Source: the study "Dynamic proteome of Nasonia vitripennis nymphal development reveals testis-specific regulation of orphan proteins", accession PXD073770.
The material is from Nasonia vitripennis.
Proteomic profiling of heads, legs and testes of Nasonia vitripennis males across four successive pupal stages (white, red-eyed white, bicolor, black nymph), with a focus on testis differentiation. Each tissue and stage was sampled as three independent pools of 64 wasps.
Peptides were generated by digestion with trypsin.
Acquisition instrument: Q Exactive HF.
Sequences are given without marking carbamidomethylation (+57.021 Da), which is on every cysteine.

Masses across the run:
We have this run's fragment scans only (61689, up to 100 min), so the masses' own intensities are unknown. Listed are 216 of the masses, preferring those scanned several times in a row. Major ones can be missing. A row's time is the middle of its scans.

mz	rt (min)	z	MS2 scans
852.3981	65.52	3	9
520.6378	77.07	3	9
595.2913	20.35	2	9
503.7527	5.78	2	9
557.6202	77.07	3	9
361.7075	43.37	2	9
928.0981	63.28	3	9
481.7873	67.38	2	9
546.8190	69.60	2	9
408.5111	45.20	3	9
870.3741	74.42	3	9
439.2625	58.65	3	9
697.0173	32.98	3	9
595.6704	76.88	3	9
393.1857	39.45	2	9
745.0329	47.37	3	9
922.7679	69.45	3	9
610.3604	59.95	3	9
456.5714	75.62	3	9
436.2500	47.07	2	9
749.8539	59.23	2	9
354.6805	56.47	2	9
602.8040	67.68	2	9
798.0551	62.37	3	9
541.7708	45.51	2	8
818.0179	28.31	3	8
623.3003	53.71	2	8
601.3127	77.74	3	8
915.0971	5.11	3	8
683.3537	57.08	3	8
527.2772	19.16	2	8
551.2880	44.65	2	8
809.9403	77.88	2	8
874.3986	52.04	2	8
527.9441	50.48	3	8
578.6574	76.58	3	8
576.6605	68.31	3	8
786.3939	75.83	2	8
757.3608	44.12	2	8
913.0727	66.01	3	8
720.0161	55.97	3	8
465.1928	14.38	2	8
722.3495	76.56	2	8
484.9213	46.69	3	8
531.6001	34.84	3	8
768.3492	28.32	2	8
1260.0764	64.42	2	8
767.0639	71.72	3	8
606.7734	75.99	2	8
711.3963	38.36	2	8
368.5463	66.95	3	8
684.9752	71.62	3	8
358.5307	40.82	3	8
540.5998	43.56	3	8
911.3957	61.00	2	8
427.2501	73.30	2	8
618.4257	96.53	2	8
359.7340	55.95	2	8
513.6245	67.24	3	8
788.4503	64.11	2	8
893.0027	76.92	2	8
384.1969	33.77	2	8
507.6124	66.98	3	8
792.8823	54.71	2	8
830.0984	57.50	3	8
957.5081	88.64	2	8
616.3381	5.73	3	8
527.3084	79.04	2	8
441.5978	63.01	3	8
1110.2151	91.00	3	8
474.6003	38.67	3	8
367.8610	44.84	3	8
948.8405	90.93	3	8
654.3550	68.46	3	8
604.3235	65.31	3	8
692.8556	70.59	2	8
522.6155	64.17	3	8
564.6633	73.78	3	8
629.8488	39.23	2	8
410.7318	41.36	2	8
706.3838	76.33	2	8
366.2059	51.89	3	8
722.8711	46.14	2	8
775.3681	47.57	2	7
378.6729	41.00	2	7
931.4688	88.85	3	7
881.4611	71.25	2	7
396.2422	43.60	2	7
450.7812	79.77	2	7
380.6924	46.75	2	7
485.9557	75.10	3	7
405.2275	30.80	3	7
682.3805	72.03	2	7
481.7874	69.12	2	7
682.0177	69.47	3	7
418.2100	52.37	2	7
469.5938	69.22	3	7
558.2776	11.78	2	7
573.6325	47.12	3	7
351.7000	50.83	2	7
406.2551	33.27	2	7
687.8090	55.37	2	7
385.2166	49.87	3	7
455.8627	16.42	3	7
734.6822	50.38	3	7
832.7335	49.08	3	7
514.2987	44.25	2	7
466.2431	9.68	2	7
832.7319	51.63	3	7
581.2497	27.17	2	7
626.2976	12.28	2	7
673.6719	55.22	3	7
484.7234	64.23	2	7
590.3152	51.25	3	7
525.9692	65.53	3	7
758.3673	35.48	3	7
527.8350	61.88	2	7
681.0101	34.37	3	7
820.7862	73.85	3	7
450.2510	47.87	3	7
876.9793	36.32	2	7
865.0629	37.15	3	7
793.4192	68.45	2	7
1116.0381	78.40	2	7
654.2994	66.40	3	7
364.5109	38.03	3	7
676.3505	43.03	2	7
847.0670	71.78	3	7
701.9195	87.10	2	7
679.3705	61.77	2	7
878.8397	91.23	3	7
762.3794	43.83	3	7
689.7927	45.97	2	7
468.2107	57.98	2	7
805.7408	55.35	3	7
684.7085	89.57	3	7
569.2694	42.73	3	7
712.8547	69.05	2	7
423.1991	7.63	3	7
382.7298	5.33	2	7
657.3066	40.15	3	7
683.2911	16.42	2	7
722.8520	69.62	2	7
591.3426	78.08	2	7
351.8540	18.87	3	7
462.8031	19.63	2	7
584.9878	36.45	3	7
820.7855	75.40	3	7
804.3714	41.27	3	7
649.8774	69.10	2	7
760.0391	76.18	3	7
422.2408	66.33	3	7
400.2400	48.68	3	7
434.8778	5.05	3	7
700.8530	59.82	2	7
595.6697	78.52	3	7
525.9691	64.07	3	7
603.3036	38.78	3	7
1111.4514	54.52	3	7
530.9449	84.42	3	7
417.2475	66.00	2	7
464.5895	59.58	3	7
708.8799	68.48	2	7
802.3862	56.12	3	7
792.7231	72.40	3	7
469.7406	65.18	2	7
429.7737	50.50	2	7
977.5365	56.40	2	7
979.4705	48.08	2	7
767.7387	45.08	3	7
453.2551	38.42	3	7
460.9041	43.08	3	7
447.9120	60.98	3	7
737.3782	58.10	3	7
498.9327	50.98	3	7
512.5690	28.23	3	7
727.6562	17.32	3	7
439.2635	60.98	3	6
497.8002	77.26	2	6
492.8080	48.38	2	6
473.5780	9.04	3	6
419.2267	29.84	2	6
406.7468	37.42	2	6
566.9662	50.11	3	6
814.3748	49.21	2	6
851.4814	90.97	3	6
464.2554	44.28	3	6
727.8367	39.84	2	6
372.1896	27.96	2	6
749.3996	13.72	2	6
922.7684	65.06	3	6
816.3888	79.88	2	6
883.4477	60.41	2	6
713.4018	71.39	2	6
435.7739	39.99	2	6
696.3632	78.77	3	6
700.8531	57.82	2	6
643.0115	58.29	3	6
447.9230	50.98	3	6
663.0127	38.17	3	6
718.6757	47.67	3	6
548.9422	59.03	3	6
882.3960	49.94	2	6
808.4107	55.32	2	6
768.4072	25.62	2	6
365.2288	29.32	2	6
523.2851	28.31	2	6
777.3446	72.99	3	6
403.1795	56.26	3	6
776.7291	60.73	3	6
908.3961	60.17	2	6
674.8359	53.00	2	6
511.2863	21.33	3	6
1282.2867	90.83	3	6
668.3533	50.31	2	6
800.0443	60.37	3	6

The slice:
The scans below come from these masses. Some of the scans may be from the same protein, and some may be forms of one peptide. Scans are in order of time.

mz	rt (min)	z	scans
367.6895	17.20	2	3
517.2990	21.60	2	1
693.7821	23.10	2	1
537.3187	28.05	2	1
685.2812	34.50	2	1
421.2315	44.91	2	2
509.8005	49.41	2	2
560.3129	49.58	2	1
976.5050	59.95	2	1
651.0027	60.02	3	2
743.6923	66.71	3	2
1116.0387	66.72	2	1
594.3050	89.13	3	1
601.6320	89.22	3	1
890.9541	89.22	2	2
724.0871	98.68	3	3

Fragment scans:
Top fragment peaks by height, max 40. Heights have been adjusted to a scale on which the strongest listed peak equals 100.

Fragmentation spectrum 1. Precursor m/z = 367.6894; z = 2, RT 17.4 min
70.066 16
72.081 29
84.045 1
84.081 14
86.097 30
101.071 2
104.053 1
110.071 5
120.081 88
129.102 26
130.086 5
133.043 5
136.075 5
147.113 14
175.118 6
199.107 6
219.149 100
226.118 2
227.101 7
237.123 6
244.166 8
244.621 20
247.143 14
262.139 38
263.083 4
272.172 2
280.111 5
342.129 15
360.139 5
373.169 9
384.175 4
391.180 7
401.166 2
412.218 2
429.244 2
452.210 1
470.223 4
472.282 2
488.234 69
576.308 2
Annotation: -
Assignment: none found

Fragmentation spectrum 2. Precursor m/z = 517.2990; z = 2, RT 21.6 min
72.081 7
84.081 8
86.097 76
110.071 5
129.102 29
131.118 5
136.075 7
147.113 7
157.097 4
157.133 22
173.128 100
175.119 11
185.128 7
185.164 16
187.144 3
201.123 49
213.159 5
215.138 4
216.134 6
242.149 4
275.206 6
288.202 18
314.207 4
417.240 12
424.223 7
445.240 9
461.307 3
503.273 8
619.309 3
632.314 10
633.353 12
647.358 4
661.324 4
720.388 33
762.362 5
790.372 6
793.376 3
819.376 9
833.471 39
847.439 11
Annotation:
a2	173.13
immonium L/I	86.10
b2	201.12
y8	833.47
y7	720.39
y1-H2O	129.10
y8++	417.24
y6	633.35
immonium K-NH3	84.08
y1	147.11
immonium V	72.08
y2	275.21
b3	314.21
y4	461.31
Assignment: SILSGDSVKK
How sure: secure
Source protein: Fatty acid synthase (100121447, A0A7M7GC03)

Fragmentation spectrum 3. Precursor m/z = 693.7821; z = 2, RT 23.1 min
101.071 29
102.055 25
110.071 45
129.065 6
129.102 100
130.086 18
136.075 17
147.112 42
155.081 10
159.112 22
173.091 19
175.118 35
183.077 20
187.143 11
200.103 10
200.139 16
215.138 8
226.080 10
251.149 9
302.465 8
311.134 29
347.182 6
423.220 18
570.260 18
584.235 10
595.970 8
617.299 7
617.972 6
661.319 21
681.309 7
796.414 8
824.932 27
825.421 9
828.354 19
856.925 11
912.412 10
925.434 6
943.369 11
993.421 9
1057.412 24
Annotation:
y1-H2O	129.10
y1	147.11
immonium Q	101.07
b3-H2O	311.13
a1	102.06
y8	1057.41
b2-H2O	183.08
y6	828.35
a2	173.09
y1-NH3	130.09
y3	423.22
y4	570.26
y7	943.37
y9-H2O++	584.24
Assignment: EAQNDEEM[Oxidation]FEK via the M+1 peak
How sure: secure
Source protein: Fatty acid synthase (100121447, A0A7M7GC03)

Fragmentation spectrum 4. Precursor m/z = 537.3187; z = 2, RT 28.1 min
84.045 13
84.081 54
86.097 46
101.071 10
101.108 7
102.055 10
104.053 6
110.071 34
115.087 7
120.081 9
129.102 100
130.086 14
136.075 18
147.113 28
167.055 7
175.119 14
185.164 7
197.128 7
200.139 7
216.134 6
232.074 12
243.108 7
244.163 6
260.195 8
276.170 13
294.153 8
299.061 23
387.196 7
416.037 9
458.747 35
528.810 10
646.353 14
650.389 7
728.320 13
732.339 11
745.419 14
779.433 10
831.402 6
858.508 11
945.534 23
Annotation:
immonium K-NH3	84.08
immonium L/I	86.10
y8	945.53
y1	175.12
y6	745.42
y5	646.35
immonium E-H2O	84.05
y7	858.51
immonium E	102.06
immonium Q	101.07
prec-NH3++	528.81
y3-H2O	387.20
a1	101.11
b2	216.13
Assignment: KSLVQLETR
How sure: secure
Source protein: Fatty acid synthase (100121447, A0A7M7GC03)

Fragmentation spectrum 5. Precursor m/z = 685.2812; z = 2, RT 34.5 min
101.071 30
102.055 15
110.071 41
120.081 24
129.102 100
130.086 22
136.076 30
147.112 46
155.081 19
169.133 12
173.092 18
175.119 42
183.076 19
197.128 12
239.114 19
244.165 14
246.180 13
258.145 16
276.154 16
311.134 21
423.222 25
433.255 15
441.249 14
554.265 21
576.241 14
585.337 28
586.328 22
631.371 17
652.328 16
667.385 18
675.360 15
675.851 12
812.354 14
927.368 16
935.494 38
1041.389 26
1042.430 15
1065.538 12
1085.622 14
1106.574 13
Annotation:
y1-H2O	129.10
y1	147.11
immonium Q	101.07
y3	423.22
immonium F	120.08
y1-NH3	130.09
b3-H2O	311.13
y4	554.27
b2-H2O	183.08
a2	173.09
y7	927.37
y2-H2O	258.15
y2	276.15
a1	102.06
y6	812.35
y9-H2O++	576.24
Assignment: EAQNDEEMFEK
How sure: secure
Source protein: Fatty acid synthase (100121447, A0A7M7GC03)

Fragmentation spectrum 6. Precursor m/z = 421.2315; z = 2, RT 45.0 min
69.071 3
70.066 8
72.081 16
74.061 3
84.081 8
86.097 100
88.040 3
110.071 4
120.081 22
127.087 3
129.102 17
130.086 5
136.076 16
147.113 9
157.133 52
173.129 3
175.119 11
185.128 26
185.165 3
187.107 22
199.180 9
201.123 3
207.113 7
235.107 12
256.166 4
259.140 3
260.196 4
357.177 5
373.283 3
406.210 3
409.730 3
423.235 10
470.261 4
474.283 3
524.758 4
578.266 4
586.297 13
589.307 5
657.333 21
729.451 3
Annotation:
immonium L/I	86.10
a2	157.13
b2	185.13
immonium F	120.08
y5	657.33
immonium Y	136.08
y4	586.30
int. AY	235.11
y1	175.12
y3	423.24
int. AY-CO	207.11
b3	256.17
y3-NH3	406.21
immonium T	74.06
y2-NH3	259.14
Assignment: ALAYFTR
How sure: secure
Source protein: Fatty acid synthase (100121447, A0A7M7GC03)

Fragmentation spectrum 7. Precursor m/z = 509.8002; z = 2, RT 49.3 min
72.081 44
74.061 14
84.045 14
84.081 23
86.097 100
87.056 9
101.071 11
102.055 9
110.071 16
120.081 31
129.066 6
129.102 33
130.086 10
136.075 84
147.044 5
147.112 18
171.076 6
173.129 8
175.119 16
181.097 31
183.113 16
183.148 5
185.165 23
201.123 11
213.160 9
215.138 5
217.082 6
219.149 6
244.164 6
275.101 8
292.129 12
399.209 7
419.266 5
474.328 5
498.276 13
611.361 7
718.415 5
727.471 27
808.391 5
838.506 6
Annotation:
immonium L/I	86.10
immonium Y	136.08
immonium V	72.08
y1-H2O	129.10
y7	727.47
immonium K-NH3	84.08
y1	147.11
int. VT-H2O	183.11
immonium Q-NH3	84.05
immonium T	74.06
b2	292.13
int. VT	201.12
immonium Q	101.07
y1-NH3	130.09
b2-NH3	275.10
int. VT-CO	173.13
y8-NH3	838.51
y8-H2O++	419.27
y4	474.33
int. TL	215.14
Assignment: YQGPVTLIK
How sure: probable
Source protein: Fatty acid synthase (100121447, A0A7M7GC03)

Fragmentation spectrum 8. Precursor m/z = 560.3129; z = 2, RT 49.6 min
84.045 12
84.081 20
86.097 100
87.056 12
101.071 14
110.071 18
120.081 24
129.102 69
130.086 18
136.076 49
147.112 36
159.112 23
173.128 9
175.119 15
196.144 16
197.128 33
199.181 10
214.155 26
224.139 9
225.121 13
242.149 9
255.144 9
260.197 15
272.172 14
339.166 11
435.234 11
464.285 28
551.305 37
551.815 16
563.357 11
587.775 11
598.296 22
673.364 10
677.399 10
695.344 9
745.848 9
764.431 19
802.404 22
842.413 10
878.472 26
Annotation:
immonium L/I	86.10
y1-H2O	129.10
prec-H2O++	551.31
y1	147.11
y4	464.29
a2	214.16
y8	878.47
immonium F	120.08
immonium K-NH3	84.08
y7	764.43
y1-NH3	130.09
y2	260.20
a1	101.07
b2-NH3	225.12
immonium Q-NH3	84.05
immonium N	87.06
b3-NH3	339.17
y5	563.36
b8-H2O	842.41
y6	677.40
b2	242.15
b2-H2O	224.14
b7-H2O	695.34
Assignment: QLNSNVGFLK
How sure: secure
Source protein: Fatty acid synthase (100121447, A0A7M7GC03)

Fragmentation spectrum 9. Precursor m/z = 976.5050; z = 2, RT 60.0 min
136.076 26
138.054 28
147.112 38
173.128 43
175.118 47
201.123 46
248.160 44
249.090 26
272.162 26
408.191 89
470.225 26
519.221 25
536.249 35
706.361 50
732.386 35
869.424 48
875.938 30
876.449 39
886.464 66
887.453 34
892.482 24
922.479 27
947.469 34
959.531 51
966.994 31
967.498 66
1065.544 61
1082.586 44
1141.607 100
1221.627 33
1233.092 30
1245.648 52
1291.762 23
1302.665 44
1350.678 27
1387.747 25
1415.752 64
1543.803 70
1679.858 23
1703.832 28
Annotation:
y3	408.19
b14	1543.80
b8	886.46
prec-NH3++	967.50
b13	1415.75
y9	1065.54
b11	1245.65
y6	706.36
y7	869.42
b2	201.12
b12	1302.67
y2	248.16
b10	1082.59
a2	173.13
y1	147.11
y4	536.25
y12++	732.39
y10	1221.63
prec-H2O++	966.99
y15++	875.94
b15	1703.83
y11	1350.68
immonium Y	136.08
b5-H2O	470.23
b3	272.16
y4-NH3	519.22
y14	1679.86
Assignment: SLASEIERPVYGLQCTK via the M+1 peak
How sure: secure
Source protein: Fatty acid synthase (100121447, A0A7M7GC03)

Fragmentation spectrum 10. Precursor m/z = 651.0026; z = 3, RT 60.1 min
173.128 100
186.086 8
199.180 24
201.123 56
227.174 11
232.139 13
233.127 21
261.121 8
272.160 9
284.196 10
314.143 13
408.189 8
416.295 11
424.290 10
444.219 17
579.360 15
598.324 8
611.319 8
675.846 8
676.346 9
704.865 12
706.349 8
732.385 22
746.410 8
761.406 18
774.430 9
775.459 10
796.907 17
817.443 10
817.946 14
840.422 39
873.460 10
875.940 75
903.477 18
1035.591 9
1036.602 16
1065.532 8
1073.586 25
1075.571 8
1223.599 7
Annotation:
a2	173.13
y15++	875.94
b2	201.12
y14++	840.42
y12++	732.39
y13++	796.91
b3	272.16
y11++ iso1	676.35
y3	408.19
y9	1065.53
y10++	611.32
y11++	675.85
y6	706.35
Assignment: SLASEIERPVYGLQCTK
How sure: secure
Source protein: Fatty acid synthase (100121447, A0A7M7GC03)
Apparently also in the isolation window: IIGIEGTAISTPK, charge 2, m/z 650.38; its peaks: b2 227.17, b3 284.20, y8 774.43, y9 903.48, y11 1073.59

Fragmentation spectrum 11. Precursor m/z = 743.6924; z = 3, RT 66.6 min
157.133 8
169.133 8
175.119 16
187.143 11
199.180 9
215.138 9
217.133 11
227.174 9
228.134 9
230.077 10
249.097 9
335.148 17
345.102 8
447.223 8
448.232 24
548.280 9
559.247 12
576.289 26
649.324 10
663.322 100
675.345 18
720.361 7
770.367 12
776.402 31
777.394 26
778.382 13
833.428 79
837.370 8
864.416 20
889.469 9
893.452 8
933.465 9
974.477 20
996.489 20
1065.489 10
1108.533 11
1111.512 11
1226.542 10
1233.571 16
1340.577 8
Annotation:
y5	663.32
y7	833.43
y3	448.23
y8	996.49
b6	675.35
y2	335.15
y1	175.12
b11	1233.57
b5-NH3	559.25
int. TL-CO	187.14
y9	1111.51
int. DN	230.08
y10	1226.54
int. TL	215.14
b8	889.47
int. LN	228.13
y11	1340.58
int. NDD	345.10
Assignment: AKDNFVTLNDDYGLSQICR
How sure: secure
Source protein: Fatty acid synthase (100121447, A0A7M7GC03)

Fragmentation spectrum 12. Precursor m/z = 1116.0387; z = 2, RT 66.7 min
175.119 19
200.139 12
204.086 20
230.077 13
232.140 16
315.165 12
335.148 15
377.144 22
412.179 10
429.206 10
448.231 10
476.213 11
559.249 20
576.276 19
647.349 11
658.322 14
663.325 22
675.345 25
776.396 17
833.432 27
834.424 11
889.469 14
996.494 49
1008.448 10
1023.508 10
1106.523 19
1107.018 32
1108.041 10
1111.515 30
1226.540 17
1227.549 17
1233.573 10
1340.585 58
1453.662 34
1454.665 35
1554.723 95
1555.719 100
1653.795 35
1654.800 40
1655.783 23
Annotation:
y13 iso1	1555.72
y13	1554.72
y11	1340.59
y8	996.49
b15 iso1	1654.80
b15	1653.80
b13 iso1	1454.67
b13	1453.66
prec-NH3++ iso1	1107.02
y9	1111.52
y7	833.43
b6	675.35
y5	663.33
int. DNF	377.14
b5-NH3	559.25
b5	576.28
prec-NH3++	1106.52
y1	175.12
b7	776.40
y10 iso1	1227.55
y10	1226.54
y2	335.15
b6-NH3	658.32
b8	889.47
int. DN	230.08
b2	200.14
b3	315.17
int. DNFV	476.21
a6	647.35
y3	448.23
b4	429.21
b11	1233.57
b4-NH3	412.18
Assignment: AKDNFVTLNDDYGLSQICR via the M+2 peak
How sure: secure
Source protein: Fatty acid synthase (100121447, A0A7M7GC03)

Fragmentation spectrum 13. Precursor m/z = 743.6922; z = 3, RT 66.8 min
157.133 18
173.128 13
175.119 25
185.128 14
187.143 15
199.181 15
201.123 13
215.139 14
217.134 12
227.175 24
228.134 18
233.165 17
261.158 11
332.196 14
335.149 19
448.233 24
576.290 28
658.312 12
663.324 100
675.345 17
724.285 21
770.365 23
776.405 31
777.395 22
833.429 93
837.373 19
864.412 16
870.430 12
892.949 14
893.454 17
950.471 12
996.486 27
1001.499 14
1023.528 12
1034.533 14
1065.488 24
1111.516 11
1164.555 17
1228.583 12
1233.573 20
The same precursor as scan 11 and at about the same time. Shared peaks include scan 11's b11, y1, y2, y3, y5, y7, y8 and y9.
Annotation:
y5	663.32
y7	833.43
y4	576.29
y8	996.49
y1	175.12
y3	448.23
b11	1233.57
y2	335.15
int. LN	228.13
b6	675.35
int. TL-CO	187.14
int. TL	215.14
int. VT-CO	173.13
int. VT	201.12
b6-NH3	658.31
y9	1111.52
Assignment: AKDNFVTLNDDYGLSQICR
How sure: secure
Source protein: Fatty acid synthase (100121447, A0A7M7GC03)

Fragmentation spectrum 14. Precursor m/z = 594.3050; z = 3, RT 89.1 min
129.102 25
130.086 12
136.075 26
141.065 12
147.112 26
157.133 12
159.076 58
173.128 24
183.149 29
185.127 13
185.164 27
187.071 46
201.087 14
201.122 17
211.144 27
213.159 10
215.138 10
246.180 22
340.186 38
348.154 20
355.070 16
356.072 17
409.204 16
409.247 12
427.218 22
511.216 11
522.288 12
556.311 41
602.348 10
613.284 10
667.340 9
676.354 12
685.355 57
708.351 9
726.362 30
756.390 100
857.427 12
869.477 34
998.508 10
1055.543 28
Annotation:
y6	756.39
a2	159.08
y5	685.36
b2	187.07
y4	556.31
int. PLE	340.19
y7	869.48
b7	726.36
int. PL-CO	183.15
y9	1055.54
int. PL	211.14
immonium Y	136.08
y1	147.11
y1-H2O	129.10
int. SI-CO	173.13
int. PLES	427.22
y2	246.18
int. AEF	348.15
int. SI	201.12
int. AE	201.09
int. LA	185.13
int. LA-CO	157.13
y3	409.25
y1-NH3	130.09
int. AEFY	511.22
b6	613.28
y8	998.51
b7-H2O	708.35
y5-H2O	667.34
Assignment: DAPLESIGELAEFYVK
How sure: secure
Source protein: Fatty acid synthase (100121447, A0A7M7GC03)

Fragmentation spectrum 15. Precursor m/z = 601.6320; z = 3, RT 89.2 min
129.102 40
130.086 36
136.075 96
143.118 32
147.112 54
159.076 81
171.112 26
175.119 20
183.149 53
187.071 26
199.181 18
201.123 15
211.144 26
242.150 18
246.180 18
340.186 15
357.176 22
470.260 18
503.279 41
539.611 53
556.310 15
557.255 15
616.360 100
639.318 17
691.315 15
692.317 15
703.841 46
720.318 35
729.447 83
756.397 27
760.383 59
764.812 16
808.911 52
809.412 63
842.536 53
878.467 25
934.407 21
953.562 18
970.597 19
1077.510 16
Compared with scan 14, the neutral mass is about 21.98 Da heavier. The peaks in common include scan 14's b2, y1, y2, y4 and y6. Shifted by that mass: that scan's y9 to 1077.51.
Annotation:
immonium Y	136.08
a2	159.08
y14++ iso1	809.41
y13++	760.38
y1	147.11
y14+++	539.61
y14++	808.91
y12++	703.84
y1-H2O	129.10
y1-NH3	130.09
y6	756.40
b2	187.07
b9	934.41
y2	246.18
y11++	639.32
y9	1077.51
y4	556.31
int. PLE	340.19
Assignment: DAPLESIGELAEFYVK, carrying a sodium ion in place of a proton (+21.982 Da) at an undetermined site
How sure: probable
Source protein: Fatty acid synthase (100121447, A0A7M7GC03)

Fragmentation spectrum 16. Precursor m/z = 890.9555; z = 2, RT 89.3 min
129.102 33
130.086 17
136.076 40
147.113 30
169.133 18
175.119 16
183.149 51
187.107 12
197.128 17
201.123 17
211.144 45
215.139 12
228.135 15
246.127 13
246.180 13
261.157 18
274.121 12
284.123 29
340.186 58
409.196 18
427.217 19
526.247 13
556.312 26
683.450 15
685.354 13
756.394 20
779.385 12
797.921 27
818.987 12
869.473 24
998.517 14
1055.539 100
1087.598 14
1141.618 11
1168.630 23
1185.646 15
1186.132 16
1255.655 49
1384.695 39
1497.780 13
Same neutral mass as scan 14, in a different charge state and at about the same time. The peaks in common include that scan's y1, y2, y4, y5, y6, y7, y8 and y9.
Annotation:
y9	1055.54
int. PLE	340.19
int. PL-CO	183.15
y11	1255.66
int. PL	211.14
immonium Y	136.08
y12	1384.70
y1-H2O	129.10
y1	147.11
b3	284.12
y14++	797.92
y4	556.31
y7	869.47
y10	1168.63
y6	756.39
int. PLES	427.22
int. SI	201.12
y1-NH3	130.09
y8	998.52
y13	1497.78
y5	685.35
b5	526.25
y2	246.18
Assignment: DAPLESIGELAEFYVK
How sure: secure
Source protein: Fatty acid synthase (100121447, A0A7M7GC03)

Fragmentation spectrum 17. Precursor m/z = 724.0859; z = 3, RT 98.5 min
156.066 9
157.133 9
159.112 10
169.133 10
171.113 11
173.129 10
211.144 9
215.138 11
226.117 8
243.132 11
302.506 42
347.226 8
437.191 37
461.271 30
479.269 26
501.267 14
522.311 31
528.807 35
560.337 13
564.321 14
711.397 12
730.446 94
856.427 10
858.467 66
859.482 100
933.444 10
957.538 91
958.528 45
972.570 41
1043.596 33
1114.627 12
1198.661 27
Annotation:
y8	859.48
y7	730.45
b9	957.54
b8	858.47
y9	972.57
b10++	528.81
y10	1043.60
y10++	522.31
y4	461.27
b12	1198.66
b9++	479.27
b5	501.27
b11++	564.32
y5	560.34
y11	1114.63
b7	711.40
int. IE-CO	215.14
int. IE	243.13
int. VA	171.11
int. PI	211.14
y3	347.23
Assignment: KSVGEPIFVVAAIEGIVNSLK
How sure: secure
Source protein: Fatty acid synthase (100121447, A0A7M7GC03)

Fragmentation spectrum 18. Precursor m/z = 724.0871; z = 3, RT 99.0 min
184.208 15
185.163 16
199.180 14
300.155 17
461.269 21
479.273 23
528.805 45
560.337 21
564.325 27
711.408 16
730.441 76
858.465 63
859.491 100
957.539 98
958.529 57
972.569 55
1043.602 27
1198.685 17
The same precursor as scan 17. Recurring here: that scan's b11++, b12, y4, y5, y7, y8, y9 and y10.
Annotation:
y8	859.49
b9	957.54
y7	730.44
b8	858.47
y9	972.57
b10++	528.81
b11++	564.33
y10	1043.60
b9++	479.27
y5	560.34
y4	461.27
b12	1198.69
int. IEG	300.16
b7	711.41
Assignment: KSVGEPIFVVAAIEGIVNSLK
How sure: secure
Source protein: Fatty acid synthase (100121447, A0A7M7GC03)

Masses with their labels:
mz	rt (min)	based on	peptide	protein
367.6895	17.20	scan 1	unknown	-
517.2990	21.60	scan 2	SILSGDSVKK	Fatty acid synthase (A0A7M7GC03)
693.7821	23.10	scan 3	EAQNDEEM[Oxidation]FEK via the M+1 peak	Fatty acid synthase (A0A7M7GC03)
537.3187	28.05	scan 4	KSLVQLETR	Fatty acid synthase (A0A7M7GC03)
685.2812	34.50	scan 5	EAQNDEEMFEK	Fatty acid synthase (A0A7M7GC03)
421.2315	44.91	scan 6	ALAYFTR	Fatty acid synthase (A0A7M7GC03)
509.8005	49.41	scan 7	YQGPVTLIK	Fatty acid synthase (A0A7M7GC03)
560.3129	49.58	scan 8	QLNSNVGFLK	Fatty acid synthase (A0A7M7GC03)
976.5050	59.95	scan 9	SLASEIERPVYGLQCTK via the M+1 peak	Fatty acid synthase (A0A7M7GC03)
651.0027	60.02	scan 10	SLASEIERPVYGLQCTK	Fatty acid synthase (A0A7M7GC03)
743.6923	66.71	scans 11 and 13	AKDNFVTLNDDYGLSQICR	Fatty acid synthase (A0A7M7GC03)
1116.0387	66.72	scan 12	AKDNFVTLNDDYGLSQICR via the M+2 peak	Fatty acid synthase (A0A7M7GC03)
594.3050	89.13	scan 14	DAPLESIGELAEFYVK	Fatty acid synthase (A0A7M7GC03)
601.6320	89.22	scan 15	DAPLESIGELAEFYVK with a sodium ion in place of a proton (+21.982 Da) (unlocalised)	Fatty acid synthase (A0A7M7GC03)
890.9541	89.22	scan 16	DAPLESIGELAEFYVK	Fatty acid synthase (A0A7M7GC03)
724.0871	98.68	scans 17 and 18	KSVGEPIFVVAAIEGIVNSLK	Fatty acid synthase (A0A7M7GC03)

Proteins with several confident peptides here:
- Scans 2, 3, 4, 5, 6, 7, 8, 9, 10, 11, 12, 13, 14, 15, 16, 17 and 18: 10 peptides of Fatty acid synthase (100121447, A0A7M7GC03). These scans cover residues 2133-2195, 2270-2286, 2293-2303, 2341-2368 and 2382-2391 of its 2398 residues.